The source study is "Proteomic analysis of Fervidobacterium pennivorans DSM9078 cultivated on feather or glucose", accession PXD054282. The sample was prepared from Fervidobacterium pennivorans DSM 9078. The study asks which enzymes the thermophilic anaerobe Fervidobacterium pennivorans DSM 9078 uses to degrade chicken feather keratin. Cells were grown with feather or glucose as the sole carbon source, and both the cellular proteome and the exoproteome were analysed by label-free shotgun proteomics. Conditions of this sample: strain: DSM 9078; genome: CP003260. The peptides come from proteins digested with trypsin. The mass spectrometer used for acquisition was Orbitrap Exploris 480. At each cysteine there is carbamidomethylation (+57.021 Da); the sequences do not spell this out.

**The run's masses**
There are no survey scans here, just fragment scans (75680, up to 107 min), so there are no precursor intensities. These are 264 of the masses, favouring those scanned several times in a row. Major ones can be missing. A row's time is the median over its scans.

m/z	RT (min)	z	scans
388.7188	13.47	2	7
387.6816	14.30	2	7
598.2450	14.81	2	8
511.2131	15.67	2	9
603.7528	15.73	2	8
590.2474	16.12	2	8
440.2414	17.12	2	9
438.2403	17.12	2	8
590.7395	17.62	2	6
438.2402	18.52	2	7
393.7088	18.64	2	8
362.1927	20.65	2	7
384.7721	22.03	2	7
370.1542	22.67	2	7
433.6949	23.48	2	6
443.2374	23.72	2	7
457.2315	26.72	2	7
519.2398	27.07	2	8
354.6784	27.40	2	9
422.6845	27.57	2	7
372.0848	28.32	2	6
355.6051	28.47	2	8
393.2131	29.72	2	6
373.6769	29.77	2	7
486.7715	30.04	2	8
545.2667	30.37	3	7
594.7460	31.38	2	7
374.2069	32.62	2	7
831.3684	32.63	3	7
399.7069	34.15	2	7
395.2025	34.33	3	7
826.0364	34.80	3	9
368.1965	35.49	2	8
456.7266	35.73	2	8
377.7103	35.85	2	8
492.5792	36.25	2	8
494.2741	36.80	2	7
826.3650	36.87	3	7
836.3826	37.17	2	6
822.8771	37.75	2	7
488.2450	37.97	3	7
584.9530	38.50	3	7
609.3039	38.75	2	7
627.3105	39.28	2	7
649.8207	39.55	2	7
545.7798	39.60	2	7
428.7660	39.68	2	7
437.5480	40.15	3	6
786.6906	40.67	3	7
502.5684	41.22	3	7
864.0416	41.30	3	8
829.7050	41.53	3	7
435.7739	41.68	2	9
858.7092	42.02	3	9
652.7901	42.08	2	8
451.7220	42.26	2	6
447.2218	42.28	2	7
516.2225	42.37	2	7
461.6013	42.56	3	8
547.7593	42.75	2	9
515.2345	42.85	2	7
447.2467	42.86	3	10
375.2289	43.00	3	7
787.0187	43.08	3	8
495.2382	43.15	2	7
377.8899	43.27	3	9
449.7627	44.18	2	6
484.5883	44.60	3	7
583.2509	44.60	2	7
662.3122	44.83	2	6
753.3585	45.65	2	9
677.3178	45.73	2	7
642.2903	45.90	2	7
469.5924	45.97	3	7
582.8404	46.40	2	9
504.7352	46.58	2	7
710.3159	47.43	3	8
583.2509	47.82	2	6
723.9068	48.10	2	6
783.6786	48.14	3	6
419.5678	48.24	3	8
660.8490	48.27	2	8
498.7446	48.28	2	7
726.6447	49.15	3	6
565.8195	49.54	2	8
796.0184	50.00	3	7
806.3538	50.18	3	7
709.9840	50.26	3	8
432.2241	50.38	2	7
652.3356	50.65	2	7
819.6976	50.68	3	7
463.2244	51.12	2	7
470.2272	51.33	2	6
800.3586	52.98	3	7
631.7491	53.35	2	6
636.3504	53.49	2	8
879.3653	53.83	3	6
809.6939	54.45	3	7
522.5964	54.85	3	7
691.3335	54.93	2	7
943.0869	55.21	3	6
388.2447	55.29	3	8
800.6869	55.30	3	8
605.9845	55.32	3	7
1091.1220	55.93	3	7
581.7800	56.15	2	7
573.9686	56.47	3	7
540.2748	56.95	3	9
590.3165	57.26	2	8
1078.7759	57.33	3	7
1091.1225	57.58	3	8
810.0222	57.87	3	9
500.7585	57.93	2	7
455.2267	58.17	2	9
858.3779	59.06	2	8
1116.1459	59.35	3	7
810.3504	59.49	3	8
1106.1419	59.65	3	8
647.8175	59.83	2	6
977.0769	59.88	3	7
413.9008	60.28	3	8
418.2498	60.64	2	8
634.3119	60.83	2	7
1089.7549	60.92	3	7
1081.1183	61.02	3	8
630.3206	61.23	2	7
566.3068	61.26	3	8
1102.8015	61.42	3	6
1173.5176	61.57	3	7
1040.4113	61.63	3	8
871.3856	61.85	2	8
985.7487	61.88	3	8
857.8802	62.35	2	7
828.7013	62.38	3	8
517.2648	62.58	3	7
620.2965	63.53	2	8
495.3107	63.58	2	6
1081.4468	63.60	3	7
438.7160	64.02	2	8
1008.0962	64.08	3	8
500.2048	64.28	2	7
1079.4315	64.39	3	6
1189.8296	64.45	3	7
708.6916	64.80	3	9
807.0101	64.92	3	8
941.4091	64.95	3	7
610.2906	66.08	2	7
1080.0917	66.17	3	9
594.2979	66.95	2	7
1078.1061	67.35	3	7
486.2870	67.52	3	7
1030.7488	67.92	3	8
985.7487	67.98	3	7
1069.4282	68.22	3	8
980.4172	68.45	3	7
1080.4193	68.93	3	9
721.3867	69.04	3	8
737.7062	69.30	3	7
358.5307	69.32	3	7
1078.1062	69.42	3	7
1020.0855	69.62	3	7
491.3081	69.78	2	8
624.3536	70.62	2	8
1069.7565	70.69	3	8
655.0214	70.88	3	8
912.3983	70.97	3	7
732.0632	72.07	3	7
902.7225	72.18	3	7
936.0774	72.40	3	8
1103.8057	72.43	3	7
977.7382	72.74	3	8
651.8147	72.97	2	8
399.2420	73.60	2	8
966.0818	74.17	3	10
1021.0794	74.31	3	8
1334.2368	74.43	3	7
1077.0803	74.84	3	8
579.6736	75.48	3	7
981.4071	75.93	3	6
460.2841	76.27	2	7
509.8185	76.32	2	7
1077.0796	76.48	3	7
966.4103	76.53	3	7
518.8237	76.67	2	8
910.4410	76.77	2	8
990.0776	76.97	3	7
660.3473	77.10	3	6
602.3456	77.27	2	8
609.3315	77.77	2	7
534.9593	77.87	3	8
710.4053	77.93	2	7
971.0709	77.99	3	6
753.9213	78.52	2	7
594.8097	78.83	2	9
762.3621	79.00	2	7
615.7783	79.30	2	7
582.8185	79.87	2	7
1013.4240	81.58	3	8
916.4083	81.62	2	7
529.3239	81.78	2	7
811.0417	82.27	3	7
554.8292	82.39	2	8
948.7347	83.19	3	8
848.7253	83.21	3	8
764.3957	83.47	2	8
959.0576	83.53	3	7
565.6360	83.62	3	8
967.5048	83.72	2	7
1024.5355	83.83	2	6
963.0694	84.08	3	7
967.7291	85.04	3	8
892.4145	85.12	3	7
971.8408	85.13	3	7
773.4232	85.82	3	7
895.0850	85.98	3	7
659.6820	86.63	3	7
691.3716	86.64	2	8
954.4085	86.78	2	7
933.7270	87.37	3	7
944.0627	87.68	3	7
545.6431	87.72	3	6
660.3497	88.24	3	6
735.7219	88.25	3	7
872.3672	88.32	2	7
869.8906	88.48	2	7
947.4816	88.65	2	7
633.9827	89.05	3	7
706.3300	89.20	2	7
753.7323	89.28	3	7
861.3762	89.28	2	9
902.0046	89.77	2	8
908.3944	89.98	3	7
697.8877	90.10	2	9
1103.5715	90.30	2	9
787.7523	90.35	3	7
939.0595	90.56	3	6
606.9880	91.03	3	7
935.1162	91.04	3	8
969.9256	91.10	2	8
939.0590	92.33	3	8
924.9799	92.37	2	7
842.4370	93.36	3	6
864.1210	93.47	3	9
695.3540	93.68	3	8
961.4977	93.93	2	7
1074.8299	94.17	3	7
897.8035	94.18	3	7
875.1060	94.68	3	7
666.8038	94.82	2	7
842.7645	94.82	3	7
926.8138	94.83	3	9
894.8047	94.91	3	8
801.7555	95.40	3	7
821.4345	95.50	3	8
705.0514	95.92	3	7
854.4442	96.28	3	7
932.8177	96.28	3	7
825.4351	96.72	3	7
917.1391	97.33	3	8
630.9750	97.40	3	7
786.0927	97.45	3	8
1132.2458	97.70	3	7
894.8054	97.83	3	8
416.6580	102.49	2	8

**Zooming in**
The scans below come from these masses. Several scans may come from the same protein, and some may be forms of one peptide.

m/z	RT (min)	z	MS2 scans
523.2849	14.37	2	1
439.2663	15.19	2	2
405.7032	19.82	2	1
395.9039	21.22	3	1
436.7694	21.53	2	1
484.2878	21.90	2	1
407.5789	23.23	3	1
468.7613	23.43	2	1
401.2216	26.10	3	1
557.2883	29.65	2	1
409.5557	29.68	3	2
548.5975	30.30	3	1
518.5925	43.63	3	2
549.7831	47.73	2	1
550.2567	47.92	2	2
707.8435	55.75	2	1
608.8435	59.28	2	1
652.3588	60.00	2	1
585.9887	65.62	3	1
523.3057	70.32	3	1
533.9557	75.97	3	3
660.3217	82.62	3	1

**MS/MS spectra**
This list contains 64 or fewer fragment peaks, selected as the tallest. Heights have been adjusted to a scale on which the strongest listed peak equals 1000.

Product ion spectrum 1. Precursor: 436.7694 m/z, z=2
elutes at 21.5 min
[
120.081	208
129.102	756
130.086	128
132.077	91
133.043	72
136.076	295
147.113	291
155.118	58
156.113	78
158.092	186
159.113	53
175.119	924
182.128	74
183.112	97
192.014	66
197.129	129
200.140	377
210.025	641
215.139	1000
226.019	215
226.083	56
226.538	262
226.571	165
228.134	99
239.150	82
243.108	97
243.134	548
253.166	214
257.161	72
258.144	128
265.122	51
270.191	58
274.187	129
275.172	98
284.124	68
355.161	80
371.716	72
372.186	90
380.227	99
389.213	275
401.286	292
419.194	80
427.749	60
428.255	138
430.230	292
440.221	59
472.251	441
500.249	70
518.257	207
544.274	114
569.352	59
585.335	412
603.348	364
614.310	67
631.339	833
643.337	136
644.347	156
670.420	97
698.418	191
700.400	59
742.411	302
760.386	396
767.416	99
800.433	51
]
Explained peaks:
- y1-NH3, 158.09
- y1, 175.12
- b2-NH3, 253.17
- b2, 270.19
- y6-NH3^2, 371.72
- y6^2, 380.23
- y3, 401.29
- prec-NH3^2, 428.26
- b4, 472.25
- b5, 585.34
- y5, 603.35
- a6, 670.42
- b6, 698.42
First choice: IRSDIIR
Estimated probability: 0.90
Source protein: Lysine--tRNA ligase (lysS, H9UDF1)

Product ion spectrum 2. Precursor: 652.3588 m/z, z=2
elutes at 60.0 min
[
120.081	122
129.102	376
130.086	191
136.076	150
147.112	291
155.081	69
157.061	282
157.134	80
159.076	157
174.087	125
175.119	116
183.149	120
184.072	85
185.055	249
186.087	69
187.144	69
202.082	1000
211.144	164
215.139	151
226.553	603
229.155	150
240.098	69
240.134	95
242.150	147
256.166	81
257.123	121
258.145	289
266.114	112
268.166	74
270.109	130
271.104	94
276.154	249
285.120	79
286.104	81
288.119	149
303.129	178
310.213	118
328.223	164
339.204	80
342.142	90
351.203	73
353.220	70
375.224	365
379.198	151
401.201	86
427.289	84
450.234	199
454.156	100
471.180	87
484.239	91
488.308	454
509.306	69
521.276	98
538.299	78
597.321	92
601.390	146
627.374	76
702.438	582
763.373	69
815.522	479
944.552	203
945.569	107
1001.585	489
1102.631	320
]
Explained peaks:
- y1-H2O, 129.10
- y1-NH3, 130.09
- y1, 147.11
- int. TG, 159.08
- a2, 174.09
- b2-H2O, 184.07
- b2-NH3, 185.06
- int. IT-CO, 187.14
- b2, 202.08
- int. IT, 215.14
- y2-H2O, 258.15
- int. TGE-H2O, 270.11
- y2, 276.15
- b3-H2O, 285.12
- b3-NH3, 286.10
- int. TGE, 288.12
- b3, 303.13
- int. ITI-H2O, 310.21
- int. ITI, 328.22
- b4-H2O, 342.14
- y3, 375.22
- int. TGEI, 401.20
- int. TILV, 427.29
- b5-H2O, 471.18
- y4, 488.31
- y5, 601.39
- y6, 702.44
- y7, 815.52
- y9, 1001.59
- y10, 1102.63
First choice: SNTGEITILVEK
Estimated probability: 0.99
Source protein: Lysine--tRNA ligase (lysS, H9UDF1)

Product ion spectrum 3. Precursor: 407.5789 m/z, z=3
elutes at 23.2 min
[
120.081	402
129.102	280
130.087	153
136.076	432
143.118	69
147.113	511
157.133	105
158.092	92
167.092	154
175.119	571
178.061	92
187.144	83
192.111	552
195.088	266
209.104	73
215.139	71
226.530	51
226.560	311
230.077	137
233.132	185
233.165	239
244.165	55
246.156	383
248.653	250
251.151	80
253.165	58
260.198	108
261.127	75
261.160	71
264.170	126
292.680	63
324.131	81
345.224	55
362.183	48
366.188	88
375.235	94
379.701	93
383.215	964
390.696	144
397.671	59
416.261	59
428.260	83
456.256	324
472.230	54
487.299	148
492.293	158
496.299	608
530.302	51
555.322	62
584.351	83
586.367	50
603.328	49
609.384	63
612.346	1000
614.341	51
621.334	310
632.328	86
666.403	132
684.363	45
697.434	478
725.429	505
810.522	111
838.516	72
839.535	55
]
Explained peaks:
- y1-NH3, 158.09
- y1, 175.12
- y3^2, 192.11
- int. HA, 209.10
- y2, 246.16
- y4^2, 248.65
- int. IH, 251.15
- b2-NH3, 253.17
- y3-NH3, 366.19
- y3, 383.22
- a4, 428.26
- b4, 456.26
- y4, 496.30
- b5, 555.32
- a6, 584.35
- y5, 609.38
- b6, 612.35
- y6, 666.40
- a7, 697.43
- b7, 725.43
- a8, 810.52
- b8, 838.52
First choice: LRGEVGIIHAR
Estimated probability: 0.99
Source protein: Glutamine amidotransferase (Ferpe_0421, H9UAL8)

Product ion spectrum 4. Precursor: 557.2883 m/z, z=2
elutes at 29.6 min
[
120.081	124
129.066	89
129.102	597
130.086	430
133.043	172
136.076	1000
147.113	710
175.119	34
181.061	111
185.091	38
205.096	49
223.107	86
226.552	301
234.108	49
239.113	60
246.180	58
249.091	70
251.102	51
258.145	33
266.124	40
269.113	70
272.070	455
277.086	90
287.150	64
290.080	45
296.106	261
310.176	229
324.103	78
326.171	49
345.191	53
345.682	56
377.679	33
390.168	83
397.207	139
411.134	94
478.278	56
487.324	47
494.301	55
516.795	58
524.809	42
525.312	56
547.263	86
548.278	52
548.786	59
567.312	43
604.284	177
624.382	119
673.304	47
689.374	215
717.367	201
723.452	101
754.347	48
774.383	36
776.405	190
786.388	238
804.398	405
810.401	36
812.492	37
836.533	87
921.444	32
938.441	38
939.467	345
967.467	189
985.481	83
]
Explained peaks:
- immonium F, 120.08
- y1-H2O, 129.10
- y1-NH3, 130.09
- immonium Y, 136.08
- y1, 147.11
- int. SY-CO, 223.11
- int. SY, 251.10
- int. GIS, 258.15
- b2-NH3, 287.15
- y2, 310.18
- y3, 397.21
- b4, 547.26
- prec-H2O^2, 548.28
- y5, 567.31
- b5, 604.28
- a6, 689.37
- b6, 717.37
- a7, 776.41
- b7-H2O, 786.39
- b7, 804.40
- y7, 810.40
- a8, 939.47
- b8, 967.47
First choice: FRNEGISYK
Estimated probability: 0.99
Source protein: Lysine--tRNA ligase (lysS, H9UDF1)

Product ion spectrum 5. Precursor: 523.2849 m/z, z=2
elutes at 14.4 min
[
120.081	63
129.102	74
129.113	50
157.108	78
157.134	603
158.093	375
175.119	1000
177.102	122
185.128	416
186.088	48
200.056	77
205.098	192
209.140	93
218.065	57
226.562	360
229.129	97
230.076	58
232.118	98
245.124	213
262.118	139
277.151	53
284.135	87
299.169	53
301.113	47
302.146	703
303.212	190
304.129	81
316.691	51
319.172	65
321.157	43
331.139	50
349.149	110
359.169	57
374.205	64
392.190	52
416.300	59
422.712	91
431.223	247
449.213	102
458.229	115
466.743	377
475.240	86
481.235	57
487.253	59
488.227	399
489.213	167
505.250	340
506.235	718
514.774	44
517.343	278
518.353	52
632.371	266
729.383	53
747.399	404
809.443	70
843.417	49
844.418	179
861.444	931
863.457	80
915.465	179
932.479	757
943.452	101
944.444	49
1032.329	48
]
Explained peaks:
- immonium R, 129.11
- y1-H2O, 157.11
- a2, 157.13
- y1-NH3, 158.09
- y1, 175.12
- b2, 185.13
- int. AN, 186.09
- int. ND, 230.08
- b3, 299.17
- int. AND, 301.11
- y2, 303.21
- y5^2, 316.69
- y6^2, 374.21
- y3, 416.30
- y7-NH3^2, 422.71
- y7^2, 431.22
- y8-NH3^2, 458.23
- y8^2, 466.74
- prec-NH3^2, 514.77
- y4, 517.34
- y5, 632.37
- y6-H2O, 729.38
- y6, 747.40
- y7-H2O, 843.42
- y7-NH3, 844.42
- y7, 861.44
- y8-NH3, 915.47
- y8, 932.48
First choice: IANDDTIKR
Estimated probability: 0.99
Source protein: Lysine--tRNA ligase (lysS, H9UDF1)

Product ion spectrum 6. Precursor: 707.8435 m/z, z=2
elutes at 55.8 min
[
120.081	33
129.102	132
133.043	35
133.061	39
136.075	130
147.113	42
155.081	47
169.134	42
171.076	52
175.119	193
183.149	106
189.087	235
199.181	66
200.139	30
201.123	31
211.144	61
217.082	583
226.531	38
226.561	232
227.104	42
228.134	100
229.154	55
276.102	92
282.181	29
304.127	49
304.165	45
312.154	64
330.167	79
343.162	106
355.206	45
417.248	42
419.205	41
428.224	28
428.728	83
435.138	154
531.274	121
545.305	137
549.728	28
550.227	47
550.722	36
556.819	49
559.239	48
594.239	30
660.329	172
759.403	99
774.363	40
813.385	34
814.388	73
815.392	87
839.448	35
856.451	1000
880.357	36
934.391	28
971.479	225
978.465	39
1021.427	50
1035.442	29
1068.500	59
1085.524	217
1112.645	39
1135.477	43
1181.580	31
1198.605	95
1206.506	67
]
Explained peaks:
- y1, 175.12
- a2, 189.09
- int. LN-CO, 200.14
- b2, 217.08
- int. LN, 228.13
- y2, 304.17
- b3-H2O, 312.15
- b3, 330.17
- int. LND, 343.16
- y3, 417.25
- y7^2, 428.73
- y4, 545.31
- b5, 559.24
- y5, 660.33
- y6, 759.40
- y7, 856.45
- y8, 971.48
- y9-NH3, 1068.50
- y9, 1085.52
- y10-NH3, 1181.58
- y10, 1198.61
First choice: SELNDPVDQLER
Estimated probability: 0.99
Source protein: Lysine--tRNA ligase (lysS, H9UDF1)

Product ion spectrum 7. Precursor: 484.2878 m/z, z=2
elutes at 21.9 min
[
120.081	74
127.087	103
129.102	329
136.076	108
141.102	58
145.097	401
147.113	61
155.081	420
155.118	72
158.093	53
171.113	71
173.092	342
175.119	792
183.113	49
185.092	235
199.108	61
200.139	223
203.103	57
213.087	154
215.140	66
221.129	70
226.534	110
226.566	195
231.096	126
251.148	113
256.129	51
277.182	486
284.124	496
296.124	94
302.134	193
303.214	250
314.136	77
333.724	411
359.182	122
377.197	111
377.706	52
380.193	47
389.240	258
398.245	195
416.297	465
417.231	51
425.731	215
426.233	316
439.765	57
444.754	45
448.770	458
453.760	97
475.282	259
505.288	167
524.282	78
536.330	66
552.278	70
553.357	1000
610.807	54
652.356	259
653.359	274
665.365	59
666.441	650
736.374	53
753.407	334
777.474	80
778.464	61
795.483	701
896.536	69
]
Explained peaks:
- a2, 145.10
- b2-H2O, 155.08
- y1-NH3, 158.09
- b2, 173.09
- y1, 175.12
- int. TE-CO, 203.10
- int. TE-H2O, 213.09
- int. TE, 231.10
- int. LH, 251.15
- y4^2, 277.18
- b3-H2O, 284.12
- b3, 302.13
- y2, 303.21
- y5^2, 333.72
- int. ELH, 380.19
- y6-H2O^2, 389.24
- y6^2, 398.25
- y3, 416.30
- y7-H2O^2, 439.77
- y7^2, 448.77
- prec-H2O^2, 475.28
- a5, 524.28
- y4-NH3, 536.33
- b5, 552.28
- y4, 553.36
- b6, 665.37
- y5, 666.44
- y6-H2O, 777.47
- y6, 795.48
- y7, 896.54
First choice: ATELHLKR
Estimated probability: 0.99
Source protein: Lysine--tRNA ligase (lysS, H9UDF1)

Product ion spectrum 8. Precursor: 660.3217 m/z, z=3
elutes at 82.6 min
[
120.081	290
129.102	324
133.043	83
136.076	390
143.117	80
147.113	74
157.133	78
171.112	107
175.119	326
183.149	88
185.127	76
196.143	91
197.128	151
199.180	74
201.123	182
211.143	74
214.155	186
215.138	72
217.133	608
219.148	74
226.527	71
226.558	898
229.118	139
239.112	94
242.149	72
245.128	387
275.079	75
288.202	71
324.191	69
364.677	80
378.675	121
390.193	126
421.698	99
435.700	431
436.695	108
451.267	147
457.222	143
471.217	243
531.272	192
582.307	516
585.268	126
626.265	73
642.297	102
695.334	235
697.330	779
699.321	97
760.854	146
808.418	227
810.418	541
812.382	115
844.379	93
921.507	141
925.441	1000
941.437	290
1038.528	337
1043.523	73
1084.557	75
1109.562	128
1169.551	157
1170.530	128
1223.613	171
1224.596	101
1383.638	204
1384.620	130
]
Explained peaks:
- immonium F, 120.08
- immonium C(cam), 133.04
- immonium Y, 136.08
- int. AL-CO, 157.13
- y1, 175.12
- int. AL, 185.13
- int. IT-H2O, 197.13
- int. LD-CO, 201.12
- int. IT, 215.14
- a2, 217.13
- int. LD, 229.12
- int. TH, 239.11
- b2, 245.13
- int. CN, 275.08
- y2, 288.20
- b6^2, 378.68
- b7^2, 435.70
- y3, 451.27
- b8^2, 471.22
- y4, 582.31
- b10^2, 585.27
- y5, 697.33
- b12^2, 699.32
- y12^2, 760.85
- y6, 810.42
- y7, 925.44
- b8, 941.44
- y8, 1038.53
- y9, 1109.56
- b10, 1169.55
- y10, 1223.61
- y11, 1383.64
First choice: PFITHCNALDIDMYLR
Estimated probability: 0.99
Source protein: Lysine--tRNA ligase (lysS, H9UDF1)

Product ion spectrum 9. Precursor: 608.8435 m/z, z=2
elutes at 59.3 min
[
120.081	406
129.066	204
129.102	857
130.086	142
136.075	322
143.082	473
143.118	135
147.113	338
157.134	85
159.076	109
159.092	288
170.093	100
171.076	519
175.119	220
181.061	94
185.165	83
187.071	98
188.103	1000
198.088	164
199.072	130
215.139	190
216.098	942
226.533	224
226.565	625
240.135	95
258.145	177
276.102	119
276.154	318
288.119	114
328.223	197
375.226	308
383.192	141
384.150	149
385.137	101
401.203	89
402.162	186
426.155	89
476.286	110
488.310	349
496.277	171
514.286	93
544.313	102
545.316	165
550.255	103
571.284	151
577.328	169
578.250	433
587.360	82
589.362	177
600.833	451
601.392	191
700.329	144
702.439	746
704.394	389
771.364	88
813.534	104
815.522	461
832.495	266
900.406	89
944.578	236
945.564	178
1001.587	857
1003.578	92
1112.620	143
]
Compared with scan 2, the neutral mass is about 87.03 Da lighter. Shared peaks include that scan's y1, y2, y3, y4, y5, y6, y7 and y9. Moved by the same mass: that scan's b3 to 216.10 (b2 here).
Explained peaks:
- y1-H2O, 129.10
- y1-NH3, 130.09
- y1, 147.11
- int. TG, 159.08
- int. GE, 187.07
- a2, 188.10
- b2-H2O, 198.09
- b2-NH3, 199.07
- int. IT, 215.14
- b2, 216.10
- y2-H2O, 258.15
- y2, 276.15
- int. TGE, 288.12
- int. ITI, 328.22
- y3, 375.23
- b4-H2O, 384.15
- b4-NH3, 385.14
- int. TGEI, 401.20
- b4, 402.16
- y4, 488.31
- y5, 601.39
- y6, 702.44
- y7, 815.52
- y9, 1001.59
First choice: NTGEITILVEK
Estimated probability: 0.99
Source protein: Lysine--tRNA ligase (lysS, H9UDF1)

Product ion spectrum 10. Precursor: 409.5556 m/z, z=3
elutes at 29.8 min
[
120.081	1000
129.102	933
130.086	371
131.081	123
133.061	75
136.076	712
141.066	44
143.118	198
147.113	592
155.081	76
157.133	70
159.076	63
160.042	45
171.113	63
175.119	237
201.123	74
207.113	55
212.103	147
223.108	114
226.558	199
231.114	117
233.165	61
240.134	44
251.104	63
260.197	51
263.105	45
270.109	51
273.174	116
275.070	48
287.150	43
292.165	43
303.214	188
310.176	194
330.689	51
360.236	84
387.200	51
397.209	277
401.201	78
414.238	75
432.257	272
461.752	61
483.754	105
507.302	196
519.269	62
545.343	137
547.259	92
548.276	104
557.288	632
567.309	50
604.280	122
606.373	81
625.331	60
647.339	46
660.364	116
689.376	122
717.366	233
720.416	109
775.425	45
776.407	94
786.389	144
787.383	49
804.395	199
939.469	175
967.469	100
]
Compared with scan 4, the neutral mass is about 113.08 Da heavier. Recurring here: that scan's y1, y2, y3 and y5. Shifted by that mass: scan 4's b5 to 717.37 (b6 here).
Explained peaks:
- immonium F, 120.08
- y1-H2O, 129.10
- y1-NH3, 130.09
- immonium Y, 136.08
- int. GI-CO, 143.12
- y1, 147.11
- int. GI, 171.11
- int. IS, 201.12
- int. SY-CO, 223.11
- a2, 233.17
- int. SY, 251.10
- y2-H2O, 292.17
- y2, 310.18
- y3, 397.21
- y8^2, 483.75
- int. FRNE, 547.26
- y9-H2O^2, 548.28
- y9^2, 557.29
- y5, 567.31
- a6, 689.38
- b6, 717.37
First choice: IFRNEGISYK
Estimated probability: 0.99
Source protein: Lysine--tRNA ligase (lysS, H9UDF1)

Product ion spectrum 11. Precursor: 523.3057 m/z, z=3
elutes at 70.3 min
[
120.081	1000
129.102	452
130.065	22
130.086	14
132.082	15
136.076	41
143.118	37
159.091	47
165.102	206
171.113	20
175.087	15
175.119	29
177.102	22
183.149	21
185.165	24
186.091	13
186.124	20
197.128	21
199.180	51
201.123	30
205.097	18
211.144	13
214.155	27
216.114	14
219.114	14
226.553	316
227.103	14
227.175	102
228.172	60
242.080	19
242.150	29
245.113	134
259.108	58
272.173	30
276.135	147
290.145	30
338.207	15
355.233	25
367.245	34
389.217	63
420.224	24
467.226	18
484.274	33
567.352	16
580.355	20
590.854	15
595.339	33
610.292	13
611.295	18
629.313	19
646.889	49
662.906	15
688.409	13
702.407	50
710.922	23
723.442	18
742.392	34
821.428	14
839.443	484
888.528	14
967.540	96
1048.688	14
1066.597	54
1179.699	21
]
Explained peaks:
- immonium F, 120.08
- int. PL-CO, 183.15
- int. LL-CO, 199.18
- int. PL, 211.14
- int. QL-CO, 214.16
- y2-H2O, 227.10
- int. LL, 227.18
- int. VK, 228.17
- int. QL, 242.15
- y2, 245.11
- b2-NH3, 259.11
- b2, 276.14
- int. QLL, 355.23
- int. PLR, 367.25
- b3, 389.22
- y7^2, 420.22
- y8^2, 484.27
- int. PLRPM, 595.34
- y5-H2O, 611.30
- y5, 629.31
- y11^2, 646.89
- b12-NH3^2, 702.41
- b12^2, 710.92
- y6, 742.39
- y7-H2O, 821.43
- y7, 839.44
- y8, 967.54
- y9, 1066.60
- y10, 1179.70
First choice: FQLLVKPLRPMPE
Estimated probability: 0.99
Source protein: Lysine--tRNA ligase (lysS, H9UDF1)

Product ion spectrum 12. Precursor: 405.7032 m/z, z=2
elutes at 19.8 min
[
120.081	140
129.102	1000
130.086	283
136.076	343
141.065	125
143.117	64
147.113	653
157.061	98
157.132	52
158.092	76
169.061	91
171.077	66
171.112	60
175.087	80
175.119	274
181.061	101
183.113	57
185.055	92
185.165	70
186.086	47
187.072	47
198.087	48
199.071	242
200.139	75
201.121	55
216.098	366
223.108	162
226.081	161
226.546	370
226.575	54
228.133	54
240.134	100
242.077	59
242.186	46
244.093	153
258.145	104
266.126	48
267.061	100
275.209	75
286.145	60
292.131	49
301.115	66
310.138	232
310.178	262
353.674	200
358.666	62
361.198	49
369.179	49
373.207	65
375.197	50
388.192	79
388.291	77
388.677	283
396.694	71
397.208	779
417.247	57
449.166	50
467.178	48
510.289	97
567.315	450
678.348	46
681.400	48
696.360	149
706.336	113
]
Relative to scan 4, this peptide measures about 303.17 Da lighter. Recurring here: that scan's y1, y2, y3 and y5. Moved by the same mass: that scan's b4 to 244.09 (b2 here), b5 to 301.12 (b3 here).
Explained peaks:
- y1-H2O, 129.10
- y1-NH3, 130.09
- immonium Y, 136.08
- int. GI-CO, 143.12
- y1, 147.11
- int. EG-H2O, 169.06
- int. GI, 171.11
- int. EG, 187.07
- a2, 216.10
- b2-H2O, 226.08
- int. GIS-H2O, 240.13
- b2, 244.09
- int. GIS, 258.15
- b3, 301.12
- y2, 310.18
- prec-H2O^2, 396.69
- y3, 397.21
- y4, 510.29
- y5, 567.32
- y6-H2O, 678.35
- y6, 696.36
First choice: NEGISYK
Estimated probability: 0.99
Source protein: Lysine--tRNA ligase (lysS, H9UDF1)

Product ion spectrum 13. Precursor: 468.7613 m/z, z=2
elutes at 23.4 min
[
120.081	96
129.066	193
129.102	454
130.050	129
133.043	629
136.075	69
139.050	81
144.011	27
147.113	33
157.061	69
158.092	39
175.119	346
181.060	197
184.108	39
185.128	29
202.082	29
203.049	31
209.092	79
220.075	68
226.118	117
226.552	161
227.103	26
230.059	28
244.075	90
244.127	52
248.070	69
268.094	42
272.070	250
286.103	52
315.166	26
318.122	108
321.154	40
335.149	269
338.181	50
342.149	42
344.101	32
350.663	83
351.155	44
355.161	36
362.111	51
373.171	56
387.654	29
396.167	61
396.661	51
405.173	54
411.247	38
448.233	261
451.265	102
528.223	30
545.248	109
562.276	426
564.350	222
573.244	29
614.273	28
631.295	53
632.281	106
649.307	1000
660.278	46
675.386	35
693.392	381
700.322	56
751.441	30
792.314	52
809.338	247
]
Explained peaks:
- immonium Y, 136.08
- y1-NH3, 158.09
- y1, 175.12
- b2-H2O, 226.12
- b2-NH3, 227.10
- b2, 244.13
- y2-NH3, 321.15
- y2, 338.18
- b3-H2O, 355.16
- b3, 373.17
- y6^2, 411.25
- y3, 451.27
- y4, 564.35
- y5-H2O, 675.39
- y5, 693.39
First choice: DKEILYR
Estimated probability: 0.99
Source protein: Lysine--tRNA ligase (lysS, H9UDF1)

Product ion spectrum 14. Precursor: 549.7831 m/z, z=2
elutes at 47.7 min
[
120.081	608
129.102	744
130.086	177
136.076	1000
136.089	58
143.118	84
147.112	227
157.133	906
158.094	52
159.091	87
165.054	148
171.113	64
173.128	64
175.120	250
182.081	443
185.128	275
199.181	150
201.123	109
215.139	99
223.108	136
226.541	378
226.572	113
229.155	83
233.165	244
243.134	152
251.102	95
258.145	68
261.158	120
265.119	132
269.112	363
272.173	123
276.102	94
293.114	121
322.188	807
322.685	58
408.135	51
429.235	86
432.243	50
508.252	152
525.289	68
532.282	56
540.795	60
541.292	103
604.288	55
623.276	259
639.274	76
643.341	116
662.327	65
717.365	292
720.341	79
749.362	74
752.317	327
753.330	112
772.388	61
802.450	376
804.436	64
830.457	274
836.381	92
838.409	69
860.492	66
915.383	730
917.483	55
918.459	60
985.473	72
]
Compared with scan 10, this peptide measures about 128.09 Da lighter. The peaks in common include that scan's b6. Shifted by that mass: that scan's y2 to 182.08 (y1 here), y3 to 269.11 (y2 here).
Explained peaks:
- immonium F, 120.08
- immonium Y, 136.08
- y1, 182.08
- a2, 233.17
- y2-H2O, 251.10
- int. GIS, 258.15
- b2, 261.16
- y2, 269.11
- b6, 717.37
- a7, 802.45
- b7, 830.46
- y7, 838.41
- b8, 917.48
- y8, 985.47
First choice: IFRNEGISY
Estimated probability: 0.98
Source protein: Lysine--tRNA ligase (lysS, H9UDF1)

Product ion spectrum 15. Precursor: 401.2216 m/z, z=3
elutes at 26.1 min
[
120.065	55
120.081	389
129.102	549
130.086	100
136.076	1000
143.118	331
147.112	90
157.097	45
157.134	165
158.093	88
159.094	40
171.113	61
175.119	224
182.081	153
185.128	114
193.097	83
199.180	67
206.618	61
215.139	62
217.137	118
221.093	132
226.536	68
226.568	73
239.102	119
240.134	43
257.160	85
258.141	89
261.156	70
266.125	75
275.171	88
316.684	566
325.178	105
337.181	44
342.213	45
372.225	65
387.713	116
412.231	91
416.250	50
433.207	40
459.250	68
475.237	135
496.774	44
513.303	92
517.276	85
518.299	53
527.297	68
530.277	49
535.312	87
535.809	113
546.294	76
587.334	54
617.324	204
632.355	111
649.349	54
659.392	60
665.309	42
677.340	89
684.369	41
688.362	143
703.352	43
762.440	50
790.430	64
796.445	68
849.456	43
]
Explained peaks:
- immonium F, 120.08
- y1-H2O, 129.10
- y1-NH3, 130.09
- y1, 147.11
- y3^2, 206.62
- a2, 217.14
- y2-H2O, 257.16
- y2-NH3, 258.14
- y2, 275.17
- y3, 412.23
- y8-NH3^2, 527.30
- b4, 530.28
- y8^2, 535.81
- a5, 649.35
- b5, 677.34
- b6, 790.43
First choice: MIREFLHQK
Estimated probability: 0.99
Source protein: Lysine--tRNA ligase (lysS, H9UDF1)

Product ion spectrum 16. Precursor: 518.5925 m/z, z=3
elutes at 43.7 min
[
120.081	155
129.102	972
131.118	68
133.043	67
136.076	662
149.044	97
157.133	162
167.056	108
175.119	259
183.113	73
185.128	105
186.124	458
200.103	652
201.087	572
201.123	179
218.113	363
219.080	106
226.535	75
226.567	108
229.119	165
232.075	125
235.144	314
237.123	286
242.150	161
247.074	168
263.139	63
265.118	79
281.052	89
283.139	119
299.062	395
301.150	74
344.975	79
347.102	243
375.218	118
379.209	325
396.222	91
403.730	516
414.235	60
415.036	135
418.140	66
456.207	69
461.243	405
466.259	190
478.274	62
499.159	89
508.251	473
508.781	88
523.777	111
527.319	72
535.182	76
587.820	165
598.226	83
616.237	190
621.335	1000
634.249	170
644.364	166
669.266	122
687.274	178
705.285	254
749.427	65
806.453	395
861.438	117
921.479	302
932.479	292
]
Relative to scan 5, this peptide measures about 508.20 Da heavier. Shared peaks include that scan's y1, y7 and y8.
Explained peaks:
- immonium Y, 136.08
- y1, 175.12
- a2, 235.14
- b2, 263.14
- y7, 861.44
- y8, 932.48
First choice: YVDMIANDDTIKR
Estimated probability: 0.90
Source protein: Lysine--tRNA ligase (lysS, H9UDF1)

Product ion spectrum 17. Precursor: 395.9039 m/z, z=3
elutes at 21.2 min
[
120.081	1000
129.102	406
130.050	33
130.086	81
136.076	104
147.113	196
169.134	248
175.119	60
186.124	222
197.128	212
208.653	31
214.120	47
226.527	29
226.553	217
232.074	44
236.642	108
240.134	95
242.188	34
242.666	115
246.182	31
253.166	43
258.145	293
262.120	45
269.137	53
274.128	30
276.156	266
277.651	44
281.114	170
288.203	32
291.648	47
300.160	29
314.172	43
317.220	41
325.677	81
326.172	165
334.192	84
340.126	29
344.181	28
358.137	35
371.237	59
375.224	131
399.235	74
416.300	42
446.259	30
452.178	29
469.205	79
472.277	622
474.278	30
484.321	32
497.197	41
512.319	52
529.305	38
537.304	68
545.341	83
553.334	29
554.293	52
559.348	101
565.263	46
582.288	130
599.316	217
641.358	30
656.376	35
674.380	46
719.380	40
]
Explained peaks:
- y1-H2O, 129.10
- y1-NH3, 130.09
- y1, 147.11
- y3^2, 208.65
- b2-NH3, 253.17
- a3, 371.24
- b3, 399.24
- y3, 416.30
- a4, 484.32
- b4, 512.32
- y4, 545.34
- b5, 641.36
- y5-H2O, 656.38
- y5, 674.38
First choice: IREIEELRK
Estimated probability: 0.90
Source protein: Lysine--tRNA ligase (lysS, H9UDF1)

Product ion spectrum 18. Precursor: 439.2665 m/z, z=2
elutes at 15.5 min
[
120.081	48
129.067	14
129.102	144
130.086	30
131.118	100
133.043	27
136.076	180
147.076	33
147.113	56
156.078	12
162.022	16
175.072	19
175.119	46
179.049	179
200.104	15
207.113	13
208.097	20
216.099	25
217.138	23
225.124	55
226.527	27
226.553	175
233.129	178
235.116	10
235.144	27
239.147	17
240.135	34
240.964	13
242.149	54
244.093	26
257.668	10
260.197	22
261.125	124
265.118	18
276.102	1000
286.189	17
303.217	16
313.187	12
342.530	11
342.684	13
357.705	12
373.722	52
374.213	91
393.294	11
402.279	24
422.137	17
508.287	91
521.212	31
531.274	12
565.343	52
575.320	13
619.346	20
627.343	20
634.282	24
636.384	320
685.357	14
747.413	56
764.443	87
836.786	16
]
Explained peaks:
- y1-H2O, 129.10
- y1-NH3, 130.09
- immonium Y, 136.08
- y1, 147.11
- b2-NH3, 225.12
- b2, 242.15
- y2-NH3, 286.19
- y2, 303.22
- b3, 313.19
- b6-NH3^2, 357.71
- y6-NH3^2, 374.21
- y3, 402.28
- y4, 565.34
- b5, 575.32
- y5, 636.38
- y6-NH3, 747.41
- y6, 764.44
First choice: IQAYVRK
Estimated probability: 0.99
Source protein: Lysine--tRNA ligase (lysS, H9UDF1)

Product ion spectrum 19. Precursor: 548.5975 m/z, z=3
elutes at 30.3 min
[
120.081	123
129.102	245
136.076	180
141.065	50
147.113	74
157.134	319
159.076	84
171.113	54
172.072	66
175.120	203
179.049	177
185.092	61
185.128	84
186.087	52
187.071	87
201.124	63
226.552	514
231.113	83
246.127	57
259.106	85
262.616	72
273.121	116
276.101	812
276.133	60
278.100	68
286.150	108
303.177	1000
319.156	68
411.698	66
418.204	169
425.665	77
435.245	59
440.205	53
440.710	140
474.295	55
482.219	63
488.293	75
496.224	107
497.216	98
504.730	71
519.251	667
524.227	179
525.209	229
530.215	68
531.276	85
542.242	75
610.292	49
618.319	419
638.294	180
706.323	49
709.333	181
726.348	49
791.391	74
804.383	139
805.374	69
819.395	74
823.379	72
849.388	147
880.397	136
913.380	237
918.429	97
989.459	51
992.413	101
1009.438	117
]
Explained peaks:
- immonium F, 120.08
- int. LA-CO, 157.13
- int. GE-CO, 159.08
- int. NG, 172.07
- y1, 175.12
- int. LA, 185.13
- int. AN, 186.09
- int. GE, 187.07
- int. VT, 201.12
- b2-NH3, 259.11
- b4-H2O^2, 262.62
- b2, 276.13
- y2-NH3, 286.15
- y2, 303.18
- b5-H2O^2, 319.16
- b7-H2O^2, 411.70
- y3, 418.20
- b8-H2O^2, 440.21
- b9-H2O^2, 504.73
- y4, 519.25
- b4-H2O, 524.23
- b4-NH3, 525.21
- y5, 618.32
- b5-NH3, 638.29
- b6-NH3, 709.33
- b6, 726.35
- y7, 804.38
- b7-NH3, 823.38
- b8-NH3, 880.40
- y8, 918.43
- y9, 989.46
- b9-NH3, 1009.44
First choice: QFEHLANGEVTDQR
Estimated probability: 0.99
Source protein: Lysine--tRNA ligase (lysS, H9UDF1)

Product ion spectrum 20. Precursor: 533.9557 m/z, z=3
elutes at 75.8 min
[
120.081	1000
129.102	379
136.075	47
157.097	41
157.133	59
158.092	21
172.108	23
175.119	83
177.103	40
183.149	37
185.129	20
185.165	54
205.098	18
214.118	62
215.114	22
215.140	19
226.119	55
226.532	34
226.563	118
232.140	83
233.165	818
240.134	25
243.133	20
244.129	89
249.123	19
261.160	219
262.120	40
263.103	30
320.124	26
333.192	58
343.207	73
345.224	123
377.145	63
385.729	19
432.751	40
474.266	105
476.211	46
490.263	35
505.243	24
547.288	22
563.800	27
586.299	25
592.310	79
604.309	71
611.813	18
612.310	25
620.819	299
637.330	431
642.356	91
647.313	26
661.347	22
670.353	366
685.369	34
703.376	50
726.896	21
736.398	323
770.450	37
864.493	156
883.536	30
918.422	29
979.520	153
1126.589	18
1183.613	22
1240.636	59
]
Explained peaks:
- immonium F, 120.08
- int. VG-CO, 129.10
- immonium Y, 136.08
- int. VG, 157.10
- y1-NH3, 158.09
- y1, 175.12
- int. GF-CO, 177.10
- int. GF, 205.10
- int. VGG, 214.12
- y2-NH3, 215.11
- int. EI-CO, 215.14
- y2, 232.14
- a2, 233.17
- int. EI, 243.13
- int. DK, 244.13
- b2, 261.16
- int. GGF, 262.12
- int. FD, 263.10
- int. GFD, 320.12
- y3, 345.22
- int. GGFD, 377.15
- y7^2, 432.75
- b5, 474.27
- y8^2, 490.26
- b10^2, 563.80
- y10^2, 592.31
- y11-H2O^2, 611.81
- y11-NH3^2, 612.31
- y11^2, 620.82
- y5, 637.33
- y12-H2O^2, 661.35
- y12^2, 670.35
- y13^2, 726.90
- y6, 736.40
- y7, 864.49
- y8, 979.52
- b10, 1126.59
- y10, 1183.61
- y11, 1240.64
First choice: FIVGGFDKVYEIGR
Estimated probability: 0.99
Source protein: Lysine--tRNA ligase (lysS, H9UDF1)

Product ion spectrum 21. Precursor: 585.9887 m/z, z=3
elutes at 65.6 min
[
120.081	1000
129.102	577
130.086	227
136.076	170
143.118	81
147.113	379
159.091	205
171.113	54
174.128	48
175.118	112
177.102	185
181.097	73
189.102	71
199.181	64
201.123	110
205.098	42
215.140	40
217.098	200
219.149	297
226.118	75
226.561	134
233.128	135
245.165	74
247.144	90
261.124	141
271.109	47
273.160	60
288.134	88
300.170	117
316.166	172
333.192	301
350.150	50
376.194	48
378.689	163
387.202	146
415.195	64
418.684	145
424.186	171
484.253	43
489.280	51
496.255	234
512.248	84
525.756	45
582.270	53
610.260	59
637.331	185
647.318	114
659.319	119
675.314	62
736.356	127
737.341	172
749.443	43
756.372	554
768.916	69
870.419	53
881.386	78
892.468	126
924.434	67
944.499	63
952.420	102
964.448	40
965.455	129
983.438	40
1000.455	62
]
Explained peaks:
- immonium F, 120.08
- immonium Y, 136.08
- y1, 175.12
- y5, 637.33
- b8, 892.47
First choice: RFIVGGFDKVYEIGR
Estimated probability: 0.60
Other candidates: anything else, probability 0.40
Source protein: Lysine--tRNA ligase (lysS, H9UDF1), if the peptide is right

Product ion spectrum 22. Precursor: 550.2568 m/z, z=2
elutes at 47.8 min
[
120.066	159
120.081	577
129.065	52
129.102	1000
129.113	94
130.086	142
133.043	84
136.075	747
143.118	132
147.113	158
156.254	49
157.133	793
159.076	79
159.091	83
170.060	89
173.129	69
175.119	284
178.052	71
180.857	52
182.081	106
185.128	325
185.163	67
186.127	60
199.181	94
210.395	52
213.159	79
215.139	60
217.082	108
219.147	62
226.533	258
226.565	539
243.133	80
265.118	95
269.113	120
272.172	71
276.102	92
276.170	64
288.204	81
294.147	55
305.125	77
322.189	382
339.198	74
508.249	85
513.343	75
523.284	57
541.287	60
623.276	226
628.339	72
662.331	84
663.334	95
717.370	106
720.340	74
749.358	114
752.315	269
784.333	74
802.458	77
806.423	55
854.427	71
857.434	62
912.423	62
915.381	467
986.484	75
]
Explained peaks:
- immonium F, 120.08
- immonium R, 129.11
- immonium Y, 136.08
- a2, 157.13
- y1, 175.12
- b2, 185.13
- y2, 322.19
- y4, 508.25
- y5, 623.28
- y6, 752.32
- y7, 915.38
First choice: AIYEDADFR
Estimated probability: 0.95
Source protein: Glutamine amidotransferase (Ferpe_0421, H9UAL8)

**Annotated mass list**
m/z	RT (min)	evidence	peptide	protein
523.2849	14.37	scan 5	IANDDTIKR	lysS
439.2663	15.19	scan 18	IQAYVRK	lysS
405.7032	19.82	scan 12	NEGISYK	lysS
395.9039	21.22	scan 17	IREIEELRK	lysS
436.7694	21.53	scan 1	IRSDIIR	lysS
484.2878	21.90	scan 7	ATELHLKR	lysS
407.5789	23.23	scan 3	LRGEVGIIHAR	Glutamine amidotransferase (H9UAL8)
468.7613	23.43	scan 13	DKEILYR	lysS
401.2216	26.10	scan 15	MIREFLHQK	lysS
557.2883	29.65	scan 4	FRNEGISYK	lysS
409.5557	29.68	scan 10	IFRNEGISYK	lysS
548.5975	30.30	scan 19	QFEHLANGEVTDQR	lysS
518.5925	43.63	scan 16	YVDMIANDDTIKR	lysS
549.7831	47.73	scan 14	IFRNEGISY	lysS
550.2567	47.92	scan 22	AIYEDADFR	Glutamine amidotransferase (H9UAL8)
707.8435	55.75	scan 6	SELNDPVDQLER	lysS
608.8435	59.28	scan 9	NTGEITILVEK	lysS
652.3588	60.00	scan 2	SNTGEITILVEK	lysS
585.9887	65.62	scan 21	RFIVGGFDKVYEIGR (uncertain)	lysS, if the peptide is right
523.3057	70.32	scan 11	FQLLVKPLRPMPE	lysS
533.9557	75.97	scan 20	FIVGGFDKVYEIGR	lysS
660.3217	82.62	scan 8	PFITHCNALDIDMYLR	lysS

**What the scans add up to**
- Scans 1, 2, 4, 5, 6, 7, 8, 9, 10, 11, 12, 13, 14, 15, 16, 17, 18, 19 and 20: 19 peptides of Lysine--tRNA ligase (lysS, H9UDF1). These scans cover residues 10-18, 40-53, 81-87, 115-139, 146-152, 155-167, 170-185, 206-221, 223-254 and 408-419 of its 505 residues. Scan 21 may belong here too.
- Scans 3 and 22: 2 peptides of Glutamine amidotransferase (Ferpe_0421, H9UAL8). These scans cover residues 56-64 and 70-80 of its 225 residues.